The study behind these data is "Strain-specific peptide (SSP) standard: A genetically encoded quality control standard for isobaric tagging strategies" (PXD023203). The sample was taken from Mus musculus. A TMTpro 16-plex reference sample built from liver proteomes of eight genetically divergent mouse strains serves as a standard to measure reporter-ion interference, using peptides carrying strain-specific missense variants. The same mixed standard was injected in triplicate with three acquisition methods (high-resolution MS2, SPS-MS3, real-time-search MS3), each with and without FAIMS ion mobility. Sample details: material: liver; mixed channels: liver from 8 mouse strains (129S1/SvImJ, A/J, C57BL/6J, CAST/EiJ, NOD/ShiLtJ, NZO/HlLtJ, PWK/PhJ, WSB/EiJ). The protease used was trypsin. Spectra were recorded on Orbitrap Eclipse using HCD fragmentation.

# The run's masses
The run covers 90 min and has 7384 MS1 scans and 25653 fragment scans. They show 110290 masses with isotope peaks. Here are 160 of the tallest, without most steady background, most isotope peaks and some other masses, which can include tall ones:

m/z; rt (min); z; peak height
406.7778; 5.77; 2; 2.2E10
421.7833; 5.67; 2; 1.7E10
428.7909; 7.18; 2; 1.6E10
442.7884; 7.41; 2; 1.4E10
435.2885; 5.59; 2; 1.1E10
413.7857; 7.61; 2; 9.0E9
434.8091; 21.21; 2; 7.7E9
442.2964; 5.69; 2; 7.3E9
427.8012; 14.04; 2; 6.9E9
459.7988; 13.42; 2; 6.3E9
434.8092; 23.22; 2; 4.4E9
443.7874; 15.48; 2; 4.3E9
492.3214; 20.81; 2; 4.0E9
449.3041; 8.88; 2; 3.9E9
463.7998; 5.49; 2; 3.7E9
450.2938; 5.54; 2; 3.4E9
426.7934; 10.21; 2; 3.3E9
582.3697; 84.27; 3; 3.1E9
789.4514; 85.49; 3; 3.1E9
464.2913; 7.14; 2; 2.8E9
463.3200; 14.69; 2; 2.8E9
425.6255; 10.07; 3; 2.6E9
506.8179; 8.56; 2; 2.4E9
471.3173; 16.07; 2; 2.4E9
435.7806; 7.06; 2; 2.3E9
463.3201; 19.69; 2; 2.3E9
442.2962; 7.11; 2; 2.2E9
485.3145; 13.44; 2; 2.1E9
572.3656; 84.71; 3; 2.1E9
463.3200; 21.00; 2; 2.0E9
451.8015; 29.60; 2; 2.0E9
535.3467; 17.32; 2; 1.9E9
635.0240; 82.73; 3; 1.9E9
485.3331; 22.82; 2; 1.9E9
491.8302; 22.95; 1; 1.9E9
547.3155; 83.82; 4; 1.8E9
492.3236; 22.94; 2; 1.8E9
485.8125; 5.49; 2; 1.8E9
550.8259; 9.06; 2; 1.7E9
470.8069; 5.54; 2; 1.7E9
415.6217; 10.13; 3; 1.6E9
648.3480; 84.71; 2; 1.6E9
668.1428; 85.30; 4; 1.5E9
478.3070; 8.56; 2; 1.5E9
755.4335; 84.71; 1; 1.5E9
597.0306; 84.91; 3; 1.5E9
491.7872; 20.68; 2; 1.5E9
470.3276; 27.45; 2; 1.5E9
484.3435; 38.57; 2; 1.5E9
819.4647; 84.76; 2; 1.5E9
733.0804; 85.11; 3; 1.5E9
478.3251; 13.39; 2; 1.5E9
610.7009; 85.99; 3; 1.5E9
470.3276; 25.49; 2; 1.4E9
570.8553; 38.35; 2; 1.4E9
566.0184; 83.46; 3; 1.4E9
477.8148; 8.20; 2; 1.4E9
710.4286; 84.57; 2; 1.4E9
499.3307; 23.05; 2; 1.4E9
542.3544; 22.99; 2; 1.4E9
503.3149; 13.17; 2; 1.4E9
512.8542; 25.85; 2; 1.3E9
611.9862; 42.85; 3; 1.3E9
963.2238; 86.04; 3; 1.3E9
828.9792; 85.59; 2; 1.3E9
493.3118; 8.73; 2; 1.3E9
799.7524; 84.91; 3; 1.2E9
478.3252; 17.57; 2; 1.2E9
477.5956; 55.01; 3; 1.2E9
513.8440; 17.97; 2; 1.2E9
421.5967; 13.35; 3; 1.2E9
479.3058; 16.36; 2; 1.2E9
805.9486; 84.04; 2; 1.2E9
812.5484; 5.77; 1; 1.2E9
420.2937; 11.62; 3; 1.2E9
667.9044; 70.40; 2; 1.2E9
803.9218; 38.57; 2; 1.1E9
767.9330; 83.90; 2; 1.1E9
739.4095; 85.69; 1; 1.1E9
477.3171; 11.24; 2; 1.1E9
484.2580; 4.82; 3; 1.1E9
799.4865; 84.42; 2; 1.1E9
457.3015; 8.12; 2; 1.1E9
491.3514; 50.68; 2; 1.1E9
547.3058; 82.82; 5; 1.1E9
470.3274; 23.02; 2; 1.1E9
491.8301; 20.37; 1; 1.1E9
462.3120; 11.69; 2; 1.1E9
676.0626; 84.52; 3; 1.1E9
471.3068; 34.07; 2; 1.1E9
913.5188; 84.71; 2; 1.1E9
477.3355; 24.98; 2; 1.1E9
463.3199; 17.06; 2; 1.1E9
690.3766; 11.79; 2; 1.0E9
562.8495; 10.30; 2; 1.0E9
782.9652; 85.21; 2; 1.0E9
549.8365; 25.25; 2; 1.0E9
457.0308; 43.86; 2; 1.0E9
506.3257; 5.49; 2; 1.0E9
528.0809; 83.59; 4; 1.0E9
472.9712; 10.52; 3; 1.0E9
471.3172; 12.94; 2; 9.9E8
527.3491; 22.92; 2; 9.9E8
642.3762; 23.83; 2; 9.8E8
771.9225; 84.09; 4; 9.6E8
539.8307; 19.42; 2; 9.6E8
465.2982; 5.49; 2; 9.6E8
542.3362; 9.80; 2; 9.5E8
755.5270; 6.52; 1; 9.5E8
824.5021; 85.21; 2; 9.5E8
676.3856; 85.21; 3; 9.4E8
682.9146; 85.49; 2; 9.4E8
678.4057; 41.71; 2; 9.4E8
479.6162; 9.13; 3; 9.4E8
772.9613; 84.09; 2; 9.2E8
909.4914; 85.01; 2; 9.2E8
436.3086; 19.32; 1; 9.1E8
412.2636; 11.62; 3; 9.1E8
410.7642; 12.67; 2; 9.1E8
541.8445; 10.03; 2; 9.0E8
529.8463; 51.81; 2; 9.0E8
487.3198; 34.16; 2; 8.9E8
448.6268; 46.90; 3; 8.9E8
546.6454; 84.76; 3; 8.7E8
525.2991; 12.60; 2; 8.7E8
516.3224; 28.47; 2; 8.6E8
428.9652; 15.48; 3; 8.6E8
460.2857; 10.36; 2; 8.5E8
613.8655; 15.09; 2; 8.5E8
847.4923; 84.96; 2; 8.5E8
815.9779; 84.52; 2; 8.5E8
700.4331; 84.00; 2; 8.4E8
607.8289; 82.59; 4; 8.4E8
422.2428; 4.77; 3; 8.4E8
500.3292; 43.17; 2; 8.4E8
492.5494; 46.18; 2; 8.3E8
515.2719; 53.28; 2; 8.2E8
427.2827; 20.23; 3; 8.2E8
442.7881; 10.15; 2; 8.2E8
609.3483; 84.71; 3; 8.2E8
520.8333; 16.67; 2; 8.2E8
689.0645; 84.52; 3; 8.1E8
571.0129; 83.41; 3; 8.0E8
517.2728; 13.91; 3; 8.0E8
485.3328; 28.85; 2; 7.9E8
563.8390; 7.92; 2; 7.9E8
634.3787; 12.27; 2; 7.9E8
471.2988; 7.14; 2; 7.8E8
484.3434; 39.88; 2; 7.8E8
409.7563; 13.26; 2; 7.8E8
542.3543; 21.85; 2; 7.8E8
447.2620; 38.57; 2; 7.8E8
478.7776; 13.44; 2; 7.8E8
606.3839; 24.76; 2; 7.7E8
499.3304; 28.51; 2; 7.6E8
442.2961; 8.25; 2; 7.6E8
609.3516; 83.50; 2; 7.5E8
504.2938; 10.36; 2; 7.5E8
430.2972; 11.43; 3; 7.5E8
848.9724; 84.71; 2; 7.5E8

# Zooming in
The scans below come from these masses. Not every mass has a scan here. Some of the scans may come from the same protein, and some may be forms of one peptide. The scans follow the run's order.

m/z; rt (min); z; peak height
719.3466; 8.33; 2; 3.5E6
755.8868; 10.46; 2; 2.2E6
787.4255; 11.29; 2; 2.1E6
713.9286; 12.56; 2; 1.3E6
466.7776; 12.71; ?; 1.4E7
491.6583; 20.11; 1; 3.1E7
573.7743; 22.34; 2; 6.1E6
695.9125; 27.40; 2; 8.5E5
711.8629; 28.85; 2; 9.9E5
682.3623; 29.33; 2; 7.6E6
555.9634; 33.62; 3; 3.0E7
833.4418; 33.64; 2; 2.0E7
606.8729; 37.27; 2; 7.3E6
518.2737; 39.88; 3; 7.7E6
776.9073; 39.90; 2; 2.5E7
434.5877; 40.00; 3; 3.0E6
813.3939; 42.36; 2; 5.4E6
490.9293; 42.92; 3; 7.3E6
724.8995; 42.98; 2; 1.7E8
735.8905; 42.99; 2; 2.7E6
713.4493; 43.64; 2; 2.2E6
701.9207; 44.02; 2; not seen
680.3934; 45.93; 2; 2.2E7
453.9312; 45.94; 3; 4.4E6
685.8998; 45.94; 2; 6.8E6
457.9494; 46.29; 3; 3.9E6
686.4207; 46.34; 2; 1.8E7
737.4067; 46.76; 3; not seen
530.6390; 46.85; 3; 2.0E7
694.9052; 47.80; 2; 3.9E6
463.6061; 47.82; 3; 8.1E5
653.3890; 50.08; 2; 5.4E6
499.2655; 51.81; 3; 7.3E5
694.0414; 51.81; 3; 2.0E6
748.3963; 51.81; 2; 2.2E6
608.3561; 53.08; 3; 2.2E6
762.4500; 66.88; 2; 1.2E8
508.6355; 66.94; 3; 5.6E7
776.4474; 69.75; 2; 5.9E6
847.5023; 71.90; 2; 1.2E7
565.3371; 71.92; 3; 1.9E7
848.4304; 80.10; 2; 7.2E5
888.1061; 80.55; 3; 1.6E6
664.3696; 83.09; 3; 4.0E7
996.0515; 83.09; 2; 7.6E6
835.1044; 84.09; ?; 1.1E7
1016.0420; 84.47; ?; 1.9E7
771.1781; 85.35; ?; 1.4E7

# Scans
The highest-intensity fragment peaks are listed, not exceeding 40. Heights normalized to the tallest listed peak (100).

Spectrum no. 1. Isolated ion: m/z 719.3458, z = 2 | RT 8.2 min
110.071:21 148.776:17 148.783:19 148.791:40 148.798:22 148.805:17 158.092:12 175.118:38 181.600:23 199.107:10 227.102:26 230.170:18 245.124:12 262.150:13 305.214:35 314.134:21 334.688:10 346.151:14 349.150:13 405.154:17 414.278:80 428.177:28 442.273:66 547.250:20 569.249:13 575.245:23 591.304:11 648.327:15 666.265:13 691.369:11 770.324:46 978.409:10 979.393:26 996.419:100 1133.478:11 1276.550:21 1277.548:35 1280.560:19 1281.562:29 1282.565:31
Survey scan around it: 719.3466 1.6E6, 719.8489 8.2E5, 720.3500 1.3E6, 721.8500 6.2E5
Peak annotations: 175.118 [y1], 262.150 [y2], 569.249 [y4], 770.324 [y6], 996.419 [y8], 442.273 [b1], 158.092 [y1-NH3], 245.124 [y2-NH3], 405.154 [y3-NH3], 666.265 [y5-NH3], 978.409 [y8-H2O], 979.393 [y8-NH3], 414.278 [a1], 199.107 [PE-CO internal], 227.102 [PE internal], 314.134 [PES internal], 349.150 [SNF internal], 428.177 [PESN internal], 575.245 [PESNF internal], 110.071 [Imm-H], 305.214 [whole tag]
Likeliest peptide: (+304.21)-HPESNFC(+57.02)SR (confidence 0.99)
From: Alcohol dehydrogenase 1 (Adh1, P00329)

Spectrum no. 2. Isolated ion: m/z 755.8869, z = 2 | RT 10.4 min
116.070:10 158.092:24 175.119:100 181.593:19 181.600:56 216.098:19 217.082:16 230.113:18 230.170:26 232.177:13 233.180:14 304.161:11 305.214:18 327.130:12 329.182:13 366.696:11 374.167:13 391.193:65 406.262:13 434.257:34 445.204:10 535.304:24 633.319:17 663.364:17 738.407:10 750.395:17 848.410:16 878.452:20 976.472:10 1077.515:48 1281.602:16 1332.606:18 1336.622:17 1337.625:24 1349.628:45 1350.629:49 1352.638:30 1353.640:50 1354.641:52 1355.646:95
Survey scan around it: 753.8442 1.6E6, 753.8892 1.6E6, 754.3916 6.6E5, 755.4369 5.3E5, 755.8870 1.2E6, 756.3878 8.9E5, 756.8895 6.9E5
Peak annotations: 175.119 [y1], 304.161 [y2], 391.193 [y3], 633.319 [y5], 848.410 [y7], 976.472 [y8], 1077.515 [y9], 434.257 [b1], 535.304 [b2], 663.364 [b3], 750.395 [b4], 878.452 [b5], 158.092 [y1-NH3], 374.167 [y3-NH3], 406.262 [a1], 329.182 [SQL internal], 445.204 [TQSQ internal], 305.214 [whole tag]
Likeliest peptide: (+304.21)-ETQSQLESER (confidence 0.99)
From: Desmoplakin (Dsp, E9Q557)

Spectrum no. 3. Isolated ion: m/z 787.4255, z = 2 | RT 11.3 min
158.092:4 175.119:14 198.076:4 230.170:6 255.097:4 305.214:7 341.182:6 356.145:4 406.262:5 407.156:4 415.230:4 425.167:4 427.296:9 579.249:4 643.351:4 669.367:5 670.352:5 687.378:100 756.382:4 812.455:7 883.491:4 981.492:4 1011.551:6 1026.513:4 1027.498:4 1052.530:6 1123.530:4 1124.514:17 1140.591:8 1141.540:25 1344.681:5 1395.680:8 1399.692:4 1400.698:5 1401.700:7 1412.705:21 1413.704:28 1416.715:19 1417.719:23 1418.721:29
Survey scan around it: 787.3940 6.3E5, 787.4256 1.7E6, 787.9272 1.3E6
Peak annotations: no assignments
Likeliest peptide: no confident match

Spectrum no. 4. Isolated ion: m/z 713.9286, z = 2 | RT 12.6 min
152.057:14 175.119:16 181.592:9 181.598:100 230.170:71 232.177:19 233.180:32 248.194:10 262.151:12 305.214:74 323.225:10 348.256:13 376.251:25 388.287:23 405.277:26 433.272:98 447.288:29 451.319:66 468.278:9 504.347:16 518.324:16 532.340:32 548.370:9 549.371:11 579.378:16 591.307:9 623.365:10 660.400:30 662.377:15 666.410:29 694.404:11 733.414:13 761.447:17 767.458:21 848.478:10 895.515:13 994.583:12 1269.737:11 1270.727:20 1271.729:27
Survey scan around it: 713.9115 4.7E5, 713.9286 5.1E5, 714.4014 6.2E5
Peak annotations: 451.319 [y1], 579.378 [y2], 666.410 [y3], 767.458 [y4], 895.515 [y5], 994.583 [y6], 433.272 [b1], 532.340 [b2], 660.400 [b3], 761.447 [b4], 848.478 [b5], 405.277 [a1], 504.347 [a2], 305.214 [whole tag]
Likeliest peptide: (+304.21)-QVQTSQK(+304.21) (confidence 0.99)
From: Desmoplakin (Dsp, E9Q557)

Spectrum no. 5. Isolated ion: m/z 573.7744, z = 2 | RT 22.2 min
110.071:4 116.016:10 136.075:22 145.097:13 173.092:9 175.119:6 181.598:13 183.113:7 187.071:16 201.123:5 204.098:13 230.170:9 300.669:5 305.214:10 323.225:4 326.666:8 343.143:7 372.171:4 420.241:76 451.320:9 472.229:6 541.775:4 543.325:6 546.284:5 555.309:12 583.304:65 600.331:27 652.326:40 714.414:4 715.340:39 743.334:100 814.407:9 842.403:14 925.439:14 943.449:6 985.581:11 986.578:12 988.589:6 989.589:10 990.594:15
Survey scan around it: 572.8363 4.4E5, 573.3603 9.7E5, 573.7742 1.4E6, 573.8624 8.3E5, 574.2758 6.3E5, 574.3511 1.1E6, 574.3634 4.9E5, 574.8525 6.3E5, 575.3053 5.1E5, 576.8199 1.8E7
Peak annotations: 204.098 [y2], 420.241 [b1], 583.304 [b2], 743.334 [b3], 842.403 [b4], 943.449 [b5], 187.071 [y2-NH3], 925.439 [b5-H2O], 555.309 [a2], 715.340 [a3], 814.407 [a4], 145.097 [TA-CO internal], 173.092 [TA internal], 183.113 [VT-H2O internal], 201.123 [VT internal], 136.075 [Imm-Y], 305.214 [whole tag]
Likeliest peptide: (+304.21)-DYC(+57.02)VTAN (confidence 0.95)
From: L-lactate dehydrogenase A chain (Ldha, P06151)

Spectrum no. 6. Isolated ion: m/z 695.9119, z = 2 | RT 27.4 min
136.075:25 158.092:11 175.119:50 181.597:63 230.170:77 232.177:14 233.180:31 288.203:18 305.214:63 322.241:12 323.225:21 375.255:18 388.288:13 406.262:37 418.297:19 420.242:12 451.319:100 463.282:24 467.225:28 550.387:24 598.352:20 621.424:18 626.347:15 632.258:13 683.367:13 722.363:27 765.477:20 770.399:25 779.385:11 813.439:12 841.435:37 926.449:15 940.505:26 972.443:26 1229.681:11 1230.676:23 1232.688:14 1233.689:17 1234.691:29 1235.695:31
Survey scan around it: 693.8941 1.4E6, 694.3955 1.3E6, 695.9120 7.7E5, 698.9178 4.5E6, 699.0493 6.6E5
Peak annotations: 451.319 [y1], 550.387 [y2], 621.424 [y3], 765.477 [y5], 406.262 [b1], 463.282 [b2], 626.347 [b3], 683.367 [b4], 770.399 [b5], 841.435 [b6], 940.505 [b7], 598.352 [a3], 813.439 [a6], 136.075 [Imm-Y], 305.214 [whole tag]
Likeliest peptide: (+304.21)-TGYGSAVK(+304.21) (confidence 0.99)
From: Alcohol dehydrogenase 1 (Adh1, P00329)

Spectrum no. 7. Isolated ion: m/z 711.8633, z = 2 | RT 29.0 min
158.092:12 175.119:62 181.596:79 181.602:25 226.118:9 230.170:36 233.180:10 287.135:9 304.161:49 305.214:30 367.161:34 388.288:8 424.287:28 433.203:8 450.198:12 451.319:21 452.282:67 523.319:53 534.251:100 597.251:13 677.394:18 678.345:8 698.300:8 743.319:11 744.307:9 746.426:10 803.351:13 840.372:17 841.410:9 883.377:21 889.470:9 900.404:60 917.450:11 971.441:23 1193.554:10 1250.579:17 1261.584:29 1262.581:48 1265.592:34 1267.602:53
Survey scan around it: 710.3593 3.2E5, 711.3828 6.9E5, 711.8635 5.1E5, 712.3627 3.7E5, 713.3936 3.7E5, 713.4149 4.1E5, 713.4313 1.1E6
Peak annotations: 175.119 [y1], 304.161 [y2], 433.203 [y3], 534.251 [y4], 803.351 [y7], 900.404 [y8], 971.441 [y9], 452.282 [b1], 523.319 [b2], 677.394 [b4], 889.470 [b6], 158.092 [y1-NH3], 287.135 [y2-NH3], 883.377 [y8-NH3], 424.287 [a1], 226.118 [APG internal], 367.161 [PGPD internal], 597.251 [PGPDTE internal], 305.214 [whole tag]
Likeliest peptide: (+304.21)-FAPGPDTEER (confidence 0.99)
From: Thiamine-triphosphatase (Thtpa, Q8JZL3)

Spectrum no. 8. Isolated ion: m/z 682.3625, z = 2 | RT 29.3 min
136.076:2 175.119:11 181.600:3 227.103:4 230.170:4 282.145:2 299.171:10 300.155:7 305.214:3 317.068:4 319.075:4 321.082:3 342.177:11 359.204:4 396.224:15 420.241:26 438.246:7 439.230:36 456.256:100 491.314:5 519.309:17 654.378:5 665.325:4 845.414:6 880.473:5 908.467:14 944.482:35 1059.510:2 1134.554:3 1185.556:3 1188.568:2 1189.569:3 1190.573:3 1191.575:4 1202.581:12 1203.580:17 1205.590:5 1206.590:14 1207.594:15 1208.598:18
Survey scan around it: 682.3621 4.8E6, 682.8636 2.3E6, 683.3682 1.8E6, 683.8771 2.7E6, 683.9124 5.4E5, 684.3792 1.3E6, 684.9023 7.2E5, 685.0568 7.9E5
Peak annotations: 175.119 [y1], 359.204 [y3], 456.256 [y4], 845.414 [y7], 944.482 [y8], 420.241 [b1], 519.309 [b2], 908.467 [b5], 342.177 [y3-NH3], 438.246 [y4-H2O], 439.230 [y4-NH3], 665.325 [y6-NH3], 491.314 [a2], 654.378 [a3], 880.473 [a5], 227.103 [PE internal], 282.145 [PPS internal], 136.076 [Imm-Y], 305.214 [whole tag]
Likeliest peptide: (+304.21)-DVYPEPPSR (confidence 0.99)
From: NADH dehydrogenase [ubiquinone] 1 beta subcomplex subunit 10 (Ndufb10, Q9DCS9)

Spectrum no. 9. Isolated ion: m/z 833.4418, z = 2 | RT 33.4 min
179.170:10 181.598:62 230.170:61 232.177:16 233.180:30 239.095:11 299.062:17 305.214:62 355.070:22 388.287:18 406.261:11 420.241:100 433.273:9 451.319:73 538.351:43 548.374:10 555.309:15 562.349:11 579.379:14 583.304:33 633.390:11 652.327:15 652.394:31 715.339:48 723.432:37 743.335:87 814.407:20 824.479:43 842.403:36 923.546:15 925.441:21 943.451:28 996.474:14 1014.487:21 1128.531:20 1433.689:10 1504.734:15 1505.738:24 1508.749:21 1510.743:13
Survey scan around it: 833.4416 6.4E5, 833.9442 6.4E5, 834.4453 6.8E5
Against scan 5, this peptide measures about 519.33 Da heavier. The peaks in common include scan 5's b1, b2, b3, b4 and b5. Shifted by that mass: scan 5's y2 to 723.432 (y4 here).
Peak annotations: 451.319 [y1], 538.351 [y2], 652.394 [y3], 723.432 [y4], 824.479 [y5], 923.546 [y6], 420.241 [b1], 583.304 [b2], 743.335 [b3], 842.403 [b4], 943.451 [b5], 1014.487 [b6], 1128.531 [b7], 925.441 [b5-H2O], 996.474 [b6-H2O], 555.309 [a2], 715.339 [a3], 814.407 [a4], 305.214 [whole tag]
Likeliest peptide: (+304.21)-DYC(+57.02)VTANSK(+304.21) (confidence 0.99)
From: L-lactate dehydrogenase A chain (Ldha, P06151)

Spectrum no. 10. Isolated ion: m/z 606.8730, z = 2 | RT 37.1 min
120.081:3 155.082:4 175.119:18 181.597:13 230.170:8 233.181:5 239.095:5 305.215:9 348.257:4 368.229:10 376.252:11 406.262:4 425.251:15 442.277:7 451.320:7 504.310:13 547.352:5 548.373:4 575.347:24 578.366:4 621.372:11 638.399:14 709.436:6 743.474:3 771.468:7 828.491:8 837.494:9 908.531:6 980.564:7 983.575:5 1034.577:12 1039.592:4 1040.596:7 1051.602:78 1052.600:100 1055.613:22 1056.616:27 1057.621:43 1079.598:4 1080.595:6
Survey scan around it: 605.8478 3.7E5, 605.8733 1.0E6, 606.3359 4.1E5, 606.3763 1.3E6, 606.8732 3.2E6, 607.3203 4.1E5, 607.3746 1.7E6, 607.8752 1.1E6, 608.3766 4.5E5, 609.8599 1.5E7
Peak annotations: 175.119 [y1], 442.277 [y4], 709.436 [y7], 504.310 [b2], 771.468 [b5], 828.491 [b6], 368.229 [y3-NH3], 425.251 [y4-NH3], 743.474 [a5], 305.215 [whole tag]
Likeliest peptide: (+304.21)-QAPAVGLPR (confidence 0.30) or (+304.21)-QPAAVGLPR (confidence 0.25) or another sequence or form (confidence 0.45)
Two adjacent residues could be the other way round.

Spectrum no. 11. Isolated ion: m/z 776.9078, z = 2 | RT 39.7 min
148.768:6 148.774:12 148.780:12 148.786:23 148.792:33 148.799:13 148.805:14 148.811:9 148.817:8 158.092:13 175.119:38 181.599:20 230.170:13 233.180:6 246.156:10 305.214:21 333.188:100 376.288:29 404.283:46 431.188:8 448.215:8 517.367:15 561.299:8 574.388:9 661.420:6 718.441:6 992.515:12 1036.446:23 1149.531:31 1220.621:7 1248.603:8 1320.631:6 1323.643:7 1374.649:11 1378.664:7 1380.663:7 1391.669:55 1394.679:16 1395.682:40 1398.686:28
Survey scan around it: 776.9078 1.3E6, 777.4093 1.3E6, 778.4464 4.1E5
Peak annotations: 175.119 [y1], 246.156 [y2], 333.188 [y3], 448.215 [y4], 561.299 [y5], 1036.446 [y10], 1149.531 [y11], 404.283 [b1], 517.367 [b2], 574.388 [b3], 661.420 [b4], 718.441 [b5], 992.515 [b7], 1220.621 [b9], 158.092 [y1-NH3], 431.188 [y4-NH3], 376.288 [a1], 305.214 [whole tag]
Likeliest peptide: (+304.21)-VIGSGC(+57.02)NLDSAR (confidence 0.99)
From: L-lactate dehydrogenase A chain (Ldha, P06151) (or a close relative)

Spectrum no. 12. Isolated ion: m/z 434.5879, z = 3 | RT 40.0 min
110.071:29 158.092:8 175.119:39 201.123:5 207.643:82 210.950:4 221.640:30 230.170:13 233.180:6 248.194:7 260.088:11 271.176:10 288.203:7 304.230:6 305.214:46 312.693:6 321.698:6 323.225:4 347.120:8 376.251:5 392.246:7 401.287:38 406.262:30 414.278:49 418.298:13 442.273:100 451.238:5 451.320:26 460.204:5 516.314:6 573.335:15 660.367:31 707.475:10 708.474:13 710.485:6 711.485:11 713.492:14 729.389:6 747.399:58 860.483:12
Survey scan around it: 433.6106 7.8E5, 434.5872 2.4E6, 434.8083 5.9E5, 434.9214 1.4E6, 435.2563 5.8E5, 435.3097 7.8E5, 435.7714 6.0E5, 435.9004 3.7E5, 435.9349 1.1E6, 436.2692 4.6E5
Peak annotations: 175.119 [y1], 288.203 [y2], 401.287 [y3], 516.314 [y4], 573.335 [y5], 660.367 [y6], 747.399 [y7], 860.483 [y8], 442.273 [b1], 221.640 [b1++], 321.698 [b3++], 451.238 [b6++], 158.092 [y1-NH3], 271.176 [y2-NH3], 729.389 [y7-H2O], 312.693 [b3-H2O++], 414.278 [a1], 201.123 [LS internal], 260.088 [SGD internal], 347.120 [SSGD internal], 110.071 [Imm-H], 305.214 [whole tag]
Likeliest peptide: (+304.21)-HLSSGDLLR (confidence 0.99)
From: GTP:AMP phosphotransferase AK3, mitochondrial (Ak3, Q9WTP7)

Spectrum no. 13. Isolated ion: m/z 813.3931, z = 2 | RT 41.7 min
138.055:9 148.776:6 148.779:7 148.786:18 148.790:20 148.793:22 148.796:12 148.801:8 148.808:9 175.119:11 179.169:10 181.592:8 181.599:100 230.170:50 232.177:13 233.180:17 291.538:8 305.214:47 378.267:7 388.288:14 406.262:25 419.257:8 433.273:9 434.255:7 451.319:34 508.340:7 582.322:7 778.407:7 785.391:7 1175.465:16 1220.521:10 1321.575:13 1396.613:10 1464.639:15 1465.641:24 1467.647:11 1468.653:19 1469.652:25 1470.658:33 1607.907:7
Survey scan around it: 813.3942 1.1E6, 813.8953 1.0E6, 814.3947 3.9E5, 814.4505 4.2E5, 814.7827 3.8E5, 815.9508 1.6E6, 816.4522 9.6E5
Peak annotations: no assignments
Likeliest peptide: no peptide assigned

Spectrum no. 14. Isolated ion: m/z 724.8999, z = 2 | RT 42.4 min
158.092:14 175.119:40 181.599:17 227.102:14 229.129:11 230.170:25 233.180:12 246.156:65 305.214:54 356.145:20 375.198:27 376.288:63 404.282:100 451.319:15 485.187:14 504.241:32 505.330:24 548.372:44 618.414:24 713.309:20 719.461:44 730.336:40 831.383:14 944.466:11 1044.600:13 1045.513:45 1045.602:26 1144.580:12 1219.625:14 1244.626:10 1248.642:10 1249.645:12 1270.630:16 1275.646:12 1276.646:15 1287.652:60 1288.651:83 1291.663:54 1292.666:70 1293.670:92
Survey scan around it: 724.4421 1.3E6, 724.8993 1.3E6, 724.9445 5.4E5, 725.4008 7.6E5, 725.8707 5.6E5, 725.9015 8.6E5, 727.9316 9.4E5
Peak annotations: 175.119 [y1], 246.156 [y2], 375.198 [y3], 504.241 [y4], 730.336 [y6], 831.383 [y7], 944.466 [y8], 1045.513 [y9], 404.282 [b1], 505.330 [b2], 618.414 [b3], 719.461 [b4], 158.092 [y1-NH3], 229.129 [y2-NH3], 713.309 [y6-NH3], 376.288 [a1], 227.102 [PE internal], 356.145 [PEE internal], 485.187 [PEEE internal], 305.214 [whole tag]
Likeliest peptide: (+304.21)-VTLTPEEEAR (confidence 0.99)
From: L-lactate dehydrogenase A chain (Ldha, P06151)

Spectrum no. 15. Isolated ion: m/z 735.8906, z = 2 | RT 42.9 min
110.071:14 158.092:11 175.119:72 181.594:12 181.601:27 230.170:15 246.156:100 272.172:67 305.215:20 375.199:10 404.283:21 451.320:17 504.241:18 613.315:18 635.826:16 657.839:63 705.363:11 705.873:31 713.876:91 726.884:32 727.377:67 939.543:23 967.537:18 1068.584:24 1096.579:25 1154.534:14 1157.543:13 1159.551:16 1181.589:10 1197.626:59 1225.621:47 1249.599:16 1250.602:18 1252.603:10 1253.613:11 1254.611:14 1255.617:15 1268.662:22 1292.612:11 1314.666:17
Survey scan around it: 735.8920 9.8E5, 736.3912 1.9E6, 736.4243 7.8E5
Compared with scan 14, this peptide measures about 21.98 Da heavier. Recurring here: scan 14's b1, y1, y2, y3 and y4.
Peak annotations: 175.119 [y1], 246.156 [y2], 375.199 [y3], 504.241 [y4], 404.283 [b1], 967.537 [b6], 1096.579 [b7], 1225.621 [b8], 158.092 [y1-NH3], 939.543 [a6], 1068.584 [a7], 1197.626 [a8], 726.884 [parent-H2O++], 727.377 [parent-NH3++], 305.215 [whole tag]
Likeliest peptide: (+304.21)-VTLTPEEEAR, carrying a sodium ion in place of a proton (+21.982 Da) at an undetermined site (confidence 0.90)
From: L-lactate dehydrogenase A chain (Ldha, P06151)

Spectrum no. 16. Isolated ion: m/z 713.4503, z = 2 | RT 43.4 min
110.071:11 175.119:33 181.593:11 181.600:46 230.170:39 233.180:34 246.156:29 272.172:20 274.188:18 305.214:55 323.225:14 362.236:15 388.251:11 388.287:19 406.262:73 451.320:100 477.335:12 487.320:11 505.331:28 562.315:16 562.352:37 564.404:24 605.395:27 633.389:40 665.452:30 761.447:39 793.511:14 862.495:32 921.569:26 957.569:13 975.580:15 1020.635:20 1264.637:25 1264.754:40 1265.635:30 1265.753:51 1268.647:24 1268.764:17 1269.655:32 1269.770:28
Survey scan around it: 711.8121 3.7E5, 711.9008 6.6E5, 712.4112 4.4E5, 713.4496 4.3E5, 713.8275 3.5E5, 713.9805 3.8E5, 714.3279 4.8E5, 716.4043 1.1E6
Peak annotations: 451.320 [y1], 564.404 [y2], 665.452 [y3], 793.511 [y4], 921.569 [y6], 1020.635 [y7], 406.262 [b1], 505.331 [b2], 562.352 [b3], 633.389 [b4], 761.447 [b5], 862.495 [b6], 975.580 [b7], 388.251 [y4-H2O++], 487.320 [b2-H2O], 957.569 [b7-H2O], 477.335 [a2], 605.395 [a4], 305.214 [whole tag]
Likeliest peptide: (+304.21)-TVGAQTLK(+304.21) (confidence 0.99)
From: L-serine dehydratase/L-threonine deaminase (Sds, Q8VBT2)

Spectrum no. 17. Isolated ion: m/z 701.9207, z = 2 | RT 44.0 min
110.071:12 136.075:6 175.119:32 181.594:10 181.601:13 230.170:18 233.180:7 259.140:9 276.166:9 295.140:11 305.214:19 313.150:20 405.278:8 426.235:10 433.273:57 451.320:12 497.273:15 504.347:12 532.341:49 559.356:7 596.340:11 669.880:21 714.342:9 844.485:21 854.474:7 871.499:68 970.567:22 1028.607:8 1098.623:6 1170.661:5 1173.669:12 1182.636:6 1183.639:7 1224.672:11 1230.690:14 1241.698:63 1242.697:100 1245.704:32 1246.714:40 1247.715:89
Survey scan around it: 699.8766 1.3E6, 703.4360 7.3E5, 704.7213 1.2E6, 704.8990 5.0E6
Peak annotations: 175.119 [y1], 276.166 [y2], 559.356 [y5], 871.499 [y8], 970.567 [y9], 433.273 [b1], 532.341 [b2], 844.485 [b5], 1028.607 [b7], 259.140 [y2-NH3], 854.474 [y8-NH3], 405.278 [a1], 504.347 [a2], 295.140 [PSQ-H2O internal], 313.150 [PSQ internal], 426.235 [PSQI internal], 497.273 [PSQIA internal], 596.340 [PSQIAV internal], 305.214 [whole tag]
Likeliest peptide: (+304.21)-QVPSQIAVTR (confidence 0.99)
From: Leucine-rich PPR motif-containing protein, mitochondrial (Lrpprc, Q6PB66)

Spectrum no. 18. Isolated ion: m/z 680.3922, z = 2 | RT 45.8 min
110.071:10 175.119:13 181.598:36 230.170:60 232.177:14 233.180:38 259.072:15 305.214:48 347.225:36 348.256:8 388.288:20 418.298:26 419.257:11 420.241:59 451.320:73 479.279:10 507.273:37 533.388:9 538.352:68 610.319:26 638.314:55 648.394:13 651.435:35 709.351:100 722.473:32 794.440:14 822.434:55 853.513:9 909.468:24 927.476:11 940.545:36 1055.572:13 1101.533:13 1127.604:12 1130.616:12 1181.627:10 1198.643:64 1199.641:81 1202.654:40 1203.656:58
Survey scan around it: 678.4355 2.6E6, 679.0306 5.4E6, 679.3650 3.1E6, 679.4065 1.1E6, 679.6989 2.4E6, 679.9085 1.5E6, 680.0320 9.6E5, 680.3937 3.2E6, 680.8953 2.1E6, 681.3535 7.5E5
Peak annotations: 451.320 [y1], 538.352 [y2], 651.435 [y3], 722.473 [y4], 853.513 [y5], 940.545 [y6], 420.241 [b1], 507.273 [b2], 638.314 [b3], 709.351 [b4], 822.434 [b5], 909.468 [b6], 479.279 [a2], 610.319 [a3], 794.440 [a5], 305.214 [whole tag]
Likeliest peptide: (+304.21)-DSMALSK(+304.21) (confidence 0.99)
From: L-serine dehydratase/L-threonine deaminase (Sds, Q8VBT2)

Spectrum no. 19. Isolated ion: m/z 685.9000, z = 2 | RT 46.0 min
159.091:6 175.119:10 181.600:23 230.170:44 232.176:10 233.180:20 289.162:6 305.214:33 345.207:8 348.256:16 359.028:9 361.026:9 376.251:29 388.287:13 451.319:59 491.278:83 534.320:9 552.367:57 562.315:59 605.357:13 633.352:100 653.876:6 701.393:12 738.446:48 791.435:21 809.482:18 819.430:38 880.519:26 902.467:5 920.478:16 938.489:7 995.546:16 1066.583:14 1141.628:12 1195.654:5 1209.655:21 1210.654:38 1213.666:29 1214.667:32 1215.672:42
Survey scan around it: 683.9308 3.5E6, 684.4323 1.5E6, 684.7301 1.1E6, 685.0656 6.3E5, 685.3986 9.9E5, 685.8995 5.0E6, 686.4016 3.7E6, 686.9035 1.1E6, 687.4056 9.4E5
Peak annotations: 451.319 [y1], 552.367 [y2], 738.446 [y3], 809.482 [y4], 880.519 [y5], 995.546 [y6], 376.251 [b1], 491.278 [b2], 562.315 [b3], 633.352 [b4], 819.430 [b5], 920.478 [b6], 902.467 [b6-H2O], 348.256 [a1], 534.320 [a3], 605.357 [a4], 791.435 [a5], 159.091 [Imm-W], 305.214 [whole tag]
Likeliest peptide: (+304.21)-ADAAWTK(+304.21) (confidence 0.99)
From: Leucine-rich PPR motif-containing protein, mitochondrial (Lrpprc, Q6PB66)

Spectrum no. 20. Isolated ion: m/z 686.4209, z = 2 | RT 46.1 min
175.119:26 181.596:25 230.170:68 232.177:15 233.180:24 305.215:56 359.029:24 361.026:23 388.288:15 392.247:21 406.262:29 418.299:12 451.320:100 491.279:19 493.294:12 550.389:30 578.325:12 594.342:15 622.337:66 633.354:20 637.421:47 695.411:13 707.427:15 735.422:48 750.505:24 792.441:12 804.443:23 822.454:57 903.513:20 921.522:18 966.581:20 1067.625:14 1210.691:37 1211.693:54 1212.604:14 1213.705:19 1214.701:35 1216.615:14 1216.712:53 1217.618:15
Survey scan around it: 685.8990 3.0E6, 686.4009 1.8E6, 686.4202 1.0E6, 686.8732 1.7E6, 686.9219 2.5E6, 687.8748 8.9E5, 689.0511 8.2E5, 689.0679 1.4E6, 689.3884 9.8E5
Peak annotations: 451.320 [y1], 550.389 [y2], 637.421 [y3], 750.505 [y4], 966.581 [y6], 406.262 [b1], 493.294 [b2], 622.337 [b3], 735.422 [b4], 822.454 [b5], 921.522 [b6], 804.443 [b5-H2O], 903.513 [b6-H2O], 594.342 [a3], 707.427 [a4], 305.215 [whole tag]
Likeliest peptide: (+304.21)-TSELSVK(+304.21) (confidence 0.99)
From: Vitamin D-binding protein (Gc, P21614)

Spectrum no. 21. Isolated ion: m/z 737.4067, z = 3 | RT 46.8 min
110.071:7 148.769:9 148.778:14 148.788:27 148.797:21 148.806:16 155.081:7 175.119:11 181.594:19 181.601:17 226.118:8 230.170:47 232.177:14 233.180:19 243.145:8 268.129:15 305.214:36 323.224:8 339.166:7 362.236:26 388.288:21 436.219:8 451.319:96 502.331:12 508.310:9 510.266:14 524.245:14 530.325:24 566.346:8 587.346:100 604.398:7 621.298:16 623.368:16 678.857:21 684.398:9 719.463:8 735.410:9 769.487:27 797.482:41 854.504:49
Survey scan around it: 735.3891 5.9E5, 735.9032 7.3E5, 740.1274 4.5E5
Peak annotations: 451.319 [y1], 566.346 [y2], 623.368 [y3], 678.857 [y11++], 362.236 [b1], 530.325 [b3], 587.346 [b4], 684.398 [b5], 797.482 [b6], 854.504 [b7], 502.331 [a3], 769.487 [a6], 155.081 [GP internal], 226.118 [PAG internal], 268.129 [GPP(+15.99) internal], 339.166 [P(+15.99)GPA internal], 436.219 [PP(+15.99)GPA internal], 524.245 [P(+15.99)GPAGQ internal], 305.214 [whole tag]
Likeliest peptide: (+304.21)-GPAGPIGPP(+15.99)GPAGQP(+15.99)GDK(+304.21) (confidence 0.55) or another sequence or form (confidence 0.45)
From: Collagen alpha-1(III) chain (Col3a1, P08121), if the peptide is right

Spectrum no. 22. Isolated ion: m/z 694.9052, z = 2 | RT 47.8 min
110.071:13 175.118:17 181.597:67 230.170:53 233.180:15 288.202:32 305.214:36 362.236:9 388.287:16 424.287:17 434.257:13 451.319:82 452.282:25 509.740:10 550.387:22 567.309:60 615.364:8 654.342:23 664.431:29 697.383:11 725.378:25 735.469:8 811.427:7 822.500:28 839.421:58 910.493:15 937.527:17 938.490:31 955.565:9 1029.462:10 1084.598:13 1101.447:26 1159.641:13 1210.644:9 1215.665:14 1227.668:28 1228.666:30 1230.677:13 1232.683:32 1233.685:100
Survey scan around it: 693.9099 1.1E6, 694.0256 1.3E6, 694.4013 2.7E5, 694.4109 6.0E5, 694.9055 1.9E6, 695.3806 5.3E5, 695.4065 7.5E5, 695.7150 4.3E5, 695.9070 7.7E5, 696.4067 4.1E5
Peak annotations: 451.319 [y1], 550.387 [y2], 664.431 [y3], 735.469 [y4], 822.500 [y5], 937.527 [y6], 452.282 [b1], 567.309 [b2], 654.342 [b3], 725.378 [b4], 839.421 [b5], 938.490 [b6], 424.287 [a1], 697.383 [a4], 811.427 [a5], 910.493 [a6], 305.214 [whole tag]
Likeliest peptide: (+304.21)-FDSANVK(+304.21) (confidence 0.99)
From: ATP synthase F(1) complex subunit delta, mitochondrial (Atp5f1d, Q9D3D9)

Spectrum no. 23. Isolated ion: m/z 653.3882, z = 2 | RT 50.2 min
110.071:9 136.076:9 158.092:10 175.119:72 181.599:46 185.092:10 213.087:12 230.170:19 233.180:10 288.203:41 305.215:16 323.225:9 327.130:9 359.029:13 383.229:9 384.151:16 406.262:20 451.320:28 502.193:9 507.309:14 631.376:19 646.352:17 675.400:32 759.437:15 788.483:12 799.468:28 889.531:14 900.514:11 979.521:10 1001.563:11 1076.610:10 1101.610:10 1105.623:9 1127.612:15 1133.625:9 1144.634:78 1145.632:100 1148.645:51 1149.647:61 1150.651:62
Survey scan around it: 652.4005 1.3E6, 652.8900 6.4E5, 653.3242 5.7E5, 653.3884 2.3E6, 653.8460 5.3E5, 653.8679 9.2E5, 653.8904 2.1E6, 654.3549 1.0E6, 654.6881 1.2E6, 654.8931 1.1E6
Peak annotations: 175.119 [y1], 631.376 [y5], 799.468 [y7], 900.514 [y8], 406.262 [b1], 507.309 [b2], 675.400 [b4], 788.483 [b5], 889.531 [b6], 158.092 [y1-NH3], 383.229 [TPAL internal], 305.215 [whole tag]
Likeliest peptide: (+304.21)-TTPALTIER (confidence 0.99)
From: L-serine dehydratase/L-threonine deaminase (Sds, Q8VBT2)

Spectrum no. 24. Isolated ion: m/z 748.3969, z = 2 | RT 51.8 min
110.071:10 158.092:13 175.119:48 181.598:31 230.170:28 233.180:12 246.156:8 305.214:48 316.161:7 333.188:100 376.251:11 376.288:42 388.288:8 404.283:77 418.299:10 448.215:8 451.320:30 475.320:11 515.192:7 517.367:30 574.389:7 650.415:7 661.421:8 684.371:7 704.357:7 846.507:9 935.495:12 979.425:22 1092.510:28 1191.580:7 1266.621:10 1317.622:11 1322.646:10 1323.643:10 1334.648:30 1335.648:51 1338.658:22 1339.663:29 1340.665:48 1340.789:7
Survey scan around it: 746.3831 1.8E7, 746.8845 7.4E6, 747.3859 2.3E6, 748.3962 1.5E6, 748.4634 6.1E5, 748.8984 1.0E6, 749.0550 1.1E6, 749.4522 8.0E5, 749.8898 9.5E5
Relative to scan 11, the neutral mass is about 57.02 Da lighter. Recurring here: scan 11's b1, b2, b3, b4, y1, y2, y3 and y4. Moved by the same mass: that scan's b7 to 935.495, y10 to 979.425, y11 to 1092.510.
Peak annotations: 175.119 [y1], 246.156 [y2], 333.188 [y3], 448.215 [y4], 979.425 [y10], 1092.510 [y11], 404.283 [b1], 517.367 [b2], 574.389 [b3], 661.421 [b4], 935.495 [b7], 158.092 [y1-NH3], 316.161 [y3-NH3], 376.288 [a1], 305.214 [whole tag]
Likeliest peptide: (+304.21)-VIGSGCNLDSAR (confidence 0.99)
From: L-lactate dehydrogenase A chain (Ldha, P06151) (or a close relative)

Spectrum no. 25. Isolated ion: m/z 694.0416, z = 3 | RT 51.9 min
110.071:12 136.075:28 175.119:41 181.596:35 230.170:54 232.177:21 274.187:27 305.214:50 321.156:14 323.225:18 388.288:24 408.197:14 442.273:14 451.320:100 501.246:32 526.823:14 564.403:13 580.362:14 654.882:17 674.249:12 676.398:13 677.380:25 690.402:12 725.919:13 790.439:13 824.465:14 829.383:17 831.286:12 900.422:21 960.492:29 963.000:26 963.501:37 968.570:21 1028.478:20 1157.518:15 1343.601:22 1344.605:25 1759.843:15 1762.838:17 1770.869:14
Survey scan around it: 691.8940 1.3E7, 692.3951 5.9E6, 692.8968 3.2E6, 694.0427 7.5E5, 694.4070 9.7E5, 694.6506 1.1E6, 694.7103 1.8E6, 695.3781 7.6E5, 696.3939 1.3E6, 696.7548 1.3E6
Peak annotations: 175.119 [y1], 501.246 [y3], 829.383 [y7], 900.422 [y8], 1028.478 [y9], 1157.518 [y10], 1343.601 [y11], 526.823 [b3++], 654.882 [b6++], 690.402 [b7++], 725.919 [b8++], 790.439 [b9++], 321.156 [y2-NH3], 136.075 [Imm-Y], 305.214 [whole tag], 1344.605 [y11 iso1]
Likeliest peptide: (+304.21)-K(+304.21)WEQAGAAEYYR (confidence 0.99)
From: H-2 class I histocompatibility antigen, L-D alpha chain (H2-L, P01897) (or a close relative)

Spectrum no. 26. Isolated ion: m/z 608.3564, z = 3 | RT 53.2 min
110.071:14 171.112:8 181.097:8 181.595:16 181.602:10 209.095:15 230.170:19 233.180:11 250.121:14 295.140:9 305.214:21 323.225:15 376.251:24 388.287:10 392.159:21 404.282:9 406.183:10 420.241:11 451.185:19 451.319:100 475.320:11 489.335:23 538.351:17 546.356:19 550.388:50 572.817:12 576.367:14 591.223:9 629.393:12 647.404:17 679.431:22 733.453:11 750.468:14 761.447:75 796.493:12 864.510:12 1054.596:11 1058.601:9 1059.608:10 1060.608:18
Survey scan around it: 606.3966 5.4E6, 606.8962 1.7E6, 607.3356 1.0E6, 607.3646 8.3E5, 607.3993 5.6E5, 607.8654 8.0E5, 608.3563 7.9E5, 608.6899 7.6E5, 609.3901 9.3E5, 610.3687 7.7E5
Peak annotations: 451.319 [y1], 550.388 [y2], 679.431 [y3], 750.468 [y4], 864.510 [y5], 376.251 [b1], 489.335 [b2], 546.356 [b3], 647.404 [b4], 761.447 [b5], 629.393 [b4-H2O], 733.453 [a5], 171.112 [LG internal], 305.214 [whole tag]
Likeliest peptide: (+304.21)-ALGTNPTNAEVK(+304.21) (confidence 0.99)
From: Myosin light chain 1/3, skeletal muscle isoform (Myl1, P05977)

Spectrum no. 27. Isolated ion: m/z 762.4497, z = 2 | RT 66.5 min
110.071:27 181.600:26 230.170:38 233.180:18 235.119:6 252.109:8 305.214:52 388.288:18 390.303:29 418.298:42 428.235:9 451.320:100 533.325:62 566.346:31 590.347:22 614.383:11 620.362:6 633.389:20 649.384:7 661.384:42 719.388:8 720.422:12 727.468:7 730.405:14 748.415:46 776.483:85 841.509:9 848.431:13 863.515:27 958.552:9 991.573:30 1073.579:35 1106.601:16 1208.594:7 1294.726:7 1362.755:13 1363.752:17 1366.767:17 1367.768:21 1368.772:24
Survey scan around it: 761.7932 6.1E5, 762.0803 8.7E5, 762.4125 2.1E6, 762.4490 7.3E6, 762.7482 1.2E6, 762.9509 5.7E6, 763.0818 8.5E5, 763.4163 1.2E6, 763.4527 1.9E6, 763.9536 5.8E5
Peak annotations: 451.320 [y1], 566.346 [y2], 776.483 [y4], 863.515 [y5], 991.573 [y7], 1106.601 [y8], 418.298 [b1], 533.325 [b2], 590.347 [b3], 661.384 [b4], 748.415 [b5], 958.552 [b7], 1073.579 [b8], 730.405 [b5-H2O], 390.303 [a1], 633.389 [a4], 720.422 [a5], 305.214 [whole tag]
Likeliest peptide: (+304.21)-IDGASPLDK(+304.21) (confidence 0.99)
From: Alcohol dehydrogenase 1 (Adh1, P00329)

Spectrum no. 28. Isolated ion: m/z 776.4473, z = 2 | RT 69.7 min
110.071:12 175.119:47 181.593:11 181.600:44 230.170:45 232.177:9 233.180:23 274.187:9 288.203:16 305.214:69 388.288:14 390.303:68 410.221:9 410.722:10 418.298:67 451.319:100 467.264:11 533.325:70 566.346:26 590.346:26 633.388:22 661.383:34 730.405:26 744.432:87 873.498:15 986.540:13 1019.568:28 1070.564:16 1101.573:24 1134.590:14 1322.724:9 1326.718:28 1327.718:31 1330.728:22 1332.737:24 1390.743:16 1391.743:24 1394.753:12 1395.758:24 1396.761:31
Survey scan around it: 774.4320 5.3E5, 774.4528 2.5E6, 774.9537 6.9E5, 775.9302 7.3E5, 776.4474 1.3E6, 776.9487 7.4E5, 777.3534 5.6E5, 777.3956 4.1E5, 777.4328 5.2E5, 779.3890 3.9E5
Peak annotations: 451.319 [y1], 566.346 [y2], 1019.568 [y7], 1134.590 [y8], 418.298 [b1], 533.325 [b2], 590.346 [b3], 661.383 [b4], 986.540 [b7], 1101.573 [b8], 873.498 [y5-H2O], 390.303 [a1], 633.388 [a4], 305.214 [whole tag]
Likeliest peptide: (+304.21)-IDGAS(+27.99)PLDK(+304.21) (confidence 0.30) or another sequence or form (confidence 0.70)
From: Alcohol dehydrogenase 1 (Adh1, P00329), if the peptide is right

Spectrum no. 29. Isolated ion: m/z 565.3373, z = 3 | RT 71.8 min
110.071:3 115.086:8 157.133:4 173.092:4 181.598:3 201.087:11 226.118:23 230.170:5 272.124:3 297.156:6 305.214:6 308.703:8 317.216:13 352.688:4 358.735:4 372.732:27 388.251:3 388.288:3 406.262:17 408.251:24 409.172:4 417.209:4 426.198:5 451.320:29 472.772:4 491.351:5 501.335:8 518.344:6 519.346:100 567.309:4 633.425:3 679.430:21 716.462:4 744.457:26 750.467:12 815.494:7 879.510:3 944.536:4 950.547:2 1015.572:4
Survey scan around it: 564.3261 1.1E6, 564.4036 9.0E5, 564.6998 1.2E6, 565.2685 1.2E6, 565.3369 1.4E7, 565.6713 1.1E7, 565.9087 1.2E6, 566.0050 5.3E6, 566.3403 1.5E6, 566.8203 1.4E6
Peak annotations: 451.320 [y1], 679.430 [y3], 750.467 [y4], 879.510 [y5], 950.547 [y6], 406.262 [b1], 519.346 [b2], 744.457 [b4], 815.494 [b5], 944.536 [b6], 1015.572 [b7], 501.335 [b2-H2O], 491.351 [a2], 716.462 [a4], 173.092 [AE-CO internal], 201.087 [AE internal], 226.118 [PQ internal], 272.124 [AEA internal], 297.156 [PQA internal], 426.198 [PQAE internal], 305.214 [whole tag]
Likeliest peptide: (+304.21)-TLPQAEALDK(+304.21) (confidence 0.99)
From: GTP:AMP phosphotransferase AK3, mitochondrial (Ak3, Q9WTP7)

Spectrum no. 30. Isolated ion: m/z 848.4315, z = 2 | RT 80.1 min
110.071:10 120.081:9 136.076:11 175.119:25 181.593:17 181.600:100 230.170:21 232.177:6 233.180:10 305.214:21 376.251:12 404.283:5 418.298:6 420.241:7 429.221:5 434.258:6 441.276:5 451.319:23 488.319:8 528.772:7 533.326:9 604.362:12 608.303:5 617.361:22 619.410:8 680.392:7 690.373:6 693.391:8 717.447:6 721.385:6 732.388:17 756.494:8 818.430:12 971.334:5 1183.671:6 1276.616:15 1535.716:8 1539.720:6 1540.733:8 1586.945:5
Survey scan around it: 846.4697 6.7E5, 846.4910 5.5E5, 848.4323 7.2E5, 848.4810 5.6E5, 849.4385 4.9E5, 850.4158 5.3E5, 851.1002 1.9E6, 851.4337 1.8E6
Peak annotations: 175.119 [y1], 488.319 [y4], 617.361 [y5], 732.388 [y6], 1276.616 [y11], 420.241 [b1], 608.303 [b3], 721.385 [b4], 693.391 [a4], 305.214 [whole tag]
Likeliest peptide: (+304.21)-DMGIQDDELSLR (confidence 0.95)
From: Ubiquitin-like protein 7 (Ubl7, Q91W67)

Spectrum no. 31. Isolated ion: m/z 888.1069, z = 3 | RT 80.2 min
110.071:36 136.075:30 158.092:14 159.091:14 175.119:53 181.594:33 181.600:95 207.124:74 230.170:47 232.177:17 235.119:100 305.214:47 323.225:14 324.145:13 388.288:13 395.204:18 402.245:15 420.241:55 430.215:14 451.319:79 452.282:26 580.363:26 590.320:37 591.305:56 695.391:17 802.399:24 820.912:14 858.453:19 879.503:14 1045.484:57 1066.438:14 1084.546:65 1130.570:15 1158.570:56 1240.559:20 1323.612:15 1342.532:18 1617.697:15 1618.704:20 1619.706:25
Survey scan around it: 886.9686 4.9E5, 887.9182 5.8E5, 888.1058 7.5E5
Peak annotations: 451.319 [y1], 580.363 [y2], 695.391 [y3], 858.453 [y4], 1084.546 [y6], 420.241 [b1], 591.305 [b3], 802.399 [b5], 1045.484 [b8], 1158.570 [b9], 1130.570 [a9], 110.071 [Imm-H], 136.075 [Imm-Y], 159.091 [Imm-W], 305.214 [whole tag]
Likeliest peptide: (+304.21)-N(+0.98)GNPNGEGLPHWPEYDEK(+304.21) (confidence 0.95)
From: Carboxylic ester hydrolase (Ces1b, D3Z5G7)

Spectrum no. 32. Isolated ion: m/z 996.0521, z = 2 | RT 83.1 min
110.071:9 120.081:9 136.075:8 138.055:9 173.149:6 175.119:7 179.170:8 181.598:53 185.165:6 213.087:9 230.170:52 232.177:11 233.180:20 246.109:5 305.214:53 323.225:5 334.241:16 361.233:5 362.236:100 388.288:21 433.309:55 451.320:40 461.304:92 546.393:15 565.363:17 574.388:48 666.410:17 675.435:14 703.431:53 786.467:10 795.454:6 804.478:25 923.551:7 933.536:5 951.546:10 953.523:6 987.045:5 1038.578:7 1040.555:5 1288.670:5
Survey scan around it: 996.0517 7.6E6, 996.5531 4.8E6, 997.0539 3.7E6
Peak annotations: 451.320 [y1], 565.363 [y2], 666.410 [y3], 795.454 [y4], 953.523 [y6], 1040.555 [y7], 1288.670 [y9], 362.236 [b1], 461.304 [b2], 574.388 [b3], 703.431 [b4], 804.478 [b5], 951.546 [b6], 1038.578 [b7], 786.467 [b5-H2O], 933.536 [b6-H2O], 334.241 [a1], 433.309 [a2], 546.393 [a3], 675.435 [a4], 923.551 [a6], 987.045 [parent-H2O++], 246.109 [SGT internal], 120.081 [Imm-F], 305.214 [whole tag]
Likeliest peptide: (+304.21)-GVLETFSGTETNK(+304.21) (confidence 0.99)
From: GTP:AMP phosphotransferase AK3, mitochondrial (Ak3, Q9WTP7)

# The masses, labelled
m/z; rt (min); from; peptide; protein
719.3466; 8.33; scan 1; (+304.21)-HPESNFC(+57.02)SR; Adh1
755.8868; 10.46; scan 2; (+304.21)-ETQSQLESER; Dsp
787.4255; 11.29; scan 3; unknown; -
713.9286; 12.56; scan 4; (+304.21)-QVQTSQK(+304.21); Dsp
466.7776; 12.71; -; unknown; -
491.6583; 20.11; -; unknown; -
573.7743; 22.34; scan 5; (+304.21)-DYC(+57.02)VTAN; Ldha
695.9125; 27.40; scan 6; (+304.21)-TGYGSAVK(+304.21); Adh1
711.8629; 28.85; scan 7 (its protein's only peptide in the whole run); (+304.21)-FAPGPDTEER; Thtpa (rests on one peptide)
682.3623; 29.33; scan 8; (+304.21)-DVYPEPPSR; Ndufb10
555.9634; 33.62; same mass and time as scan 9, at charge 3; (+304.21)-DYC(+57.02)VTANSK(+304.21); Ldha
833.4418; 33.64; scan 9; (+304.21)-DYC(+57.02)VTANSK(+304.21); Ldha
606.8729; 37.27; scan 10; (+304.21)-QAPAVGLPR (only a guess); -
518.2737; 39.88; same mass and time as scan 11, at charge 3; (+304.21)-VIGSGC(+57.02)NLDSAR; Ldha (or a close relative)
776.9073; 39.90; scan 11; (+304.21)-VIGSGC(+57.02)NLDSAR; Ldha (or a close relative)
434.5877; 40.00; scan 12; (+304.21)-HLSSGDLLR; Ak3
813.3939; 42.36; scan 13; unknown; -
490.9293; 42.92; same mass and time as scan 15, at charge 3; (+304.21)-VTLTPEEEAR with a sodium ion in place of a proton (+21.982 Da); the site is not settled; Ldha
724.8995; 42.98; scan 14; (+304.21)-VTLTPEEEAR; Ldha
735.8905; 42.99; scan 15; (+304.21)-VTLTPEEEAR with a sodium ion in place of a proton (+21.982 Da) (unlocalised); Ldha
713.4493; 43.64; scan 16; (+304.21)-TVGAQTLK(+304.21); Sds
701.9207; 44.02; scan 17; (+304.21)-QVPSQIAVTR; Lrpprc
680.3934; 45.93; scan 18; (+304.21)-DSMALSK(+304.21); Sds
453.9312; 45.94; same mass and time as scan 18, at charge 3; (+304.21)-DSMALSK(+304.21); Sds
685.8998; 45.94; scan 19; (+304.21)-ADAAWTK(+304.21); Lrpprc
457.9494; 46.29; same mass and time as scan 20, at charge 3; (+304.21)-TSELSVK(+304.21); Gc
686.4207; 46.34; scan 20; (+304.21)-TSELSVK(+304.21); Gc
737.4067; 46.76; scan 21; (+304.21)-GPAGPIGPP(+15.99)GPAGQP(+15.99)GDK(+304.21) (uncertain); Col3a1, if the peptide is right
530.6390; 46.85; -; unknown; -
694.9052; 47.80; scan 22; (+304.21)-FDSANVK(+304.21); Atp5f1d
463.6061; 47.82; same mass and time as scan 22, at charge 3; (+304.21)-FDSANVK(+304.21); Atp5f1d
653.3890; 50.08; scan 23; (+304.21)-TTPALTIER; Sds
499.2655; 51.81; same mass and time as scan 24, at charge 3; (+304.21)-VIGSGCNLDSAR; Ldha (or a close relative)
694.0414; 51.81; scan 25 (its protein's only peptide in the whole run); (+304.21)-K(+304.21)WEQAGAAEYYR; H2-L (or a close relative) (rests on one peptide)
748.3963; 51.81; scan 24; (+304.21)-VIGSGCNLDSAR; Ldha (or a close relative)
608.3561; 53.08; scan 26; (+304.21)-ALGTNPTNAEVK(+304.21); Myl1
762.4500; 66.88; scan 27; (+304.21)-IDGASPLDK(+304.21); Adh1
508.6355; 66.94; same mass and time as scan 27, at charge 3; (+304.21)-IDGASPLDK(+304.21); Adh1
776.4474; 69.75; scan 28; (+304.21)-IDGAS(+27.99)PLDK(+304.21) (only a guess); Adh1, if the peptide is right
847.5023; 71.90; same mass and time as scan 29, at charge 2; (+304.21)-TLPQAEALDK(+304.21); Ak3
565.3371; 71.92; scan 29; (+304.21)-TLPQAEALDK(+304.21); Ak3
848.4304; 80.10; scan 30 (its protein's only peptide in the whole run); (+304.21)-DMGIQDDELSLR; Ubl7 (rests on one peptide)
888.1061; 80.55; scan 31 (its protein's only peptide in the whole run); (+304.21)-N(+0.98)GNPNGEGLPHWPEYDEK(+304.21); Ces1b (rests on one peptide)
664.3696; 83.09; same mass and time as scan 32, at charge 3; (+304.21)-GVLETFSGTETNK(+304.21); Ak3
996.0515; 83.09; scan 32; (+304.21)-GVLETFSGTETNK(+304.21); Ak3
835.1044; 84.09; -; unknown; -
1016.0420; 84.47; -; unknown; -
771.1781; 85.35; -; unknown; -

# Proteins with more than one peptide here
- Scans 1, 6 and 27: 3 peptides of Alcohol dehydrogenase 1 (Adh1, P00329). These scans cover residues 106-114, 161-169 and 179-186 of its 375 residues. Scan 28 may belong here too.
- Scans 2 and 4: 2 peptides of Desmoplakin (Dsp, E9Q557). These scans cover residues 1935-1944 and 2464-2470 of its 2883 residues.
- Scans 5, 9, 11, 14, 15 and 24: 4 peptides of L-lactate dehydrogenase A chain (Ldha, P06151). These scans cover residues 82-90, 158-169 and 306-315 of its 332 residues. 1 of the peptides could also come from a close relative.
- Scans 12, 29 and 32: 3 peptides of GTP:AMP phosphotransferase AK3, mitochondrial (Ak3, Q9WTP7). These scans cover residues 35-43, 95-104 and 191-203 of its 227 residues.
- Scans 16, 18 and 23: 3 peptides of L-serine dehydratase/L-threonine deaminase (Sds, Q8VBT2). These scans cover residues 15-21, 90-98 and 227-234 of its 327 residues.
- Scans 17 and 19: 2 peptides of Leucine-rich PPR motif-containing protein, mitochondrial (Lrpprc, Q6PB66). These scans cover residues 973-979 and 1134-1143 of its 1392 residues.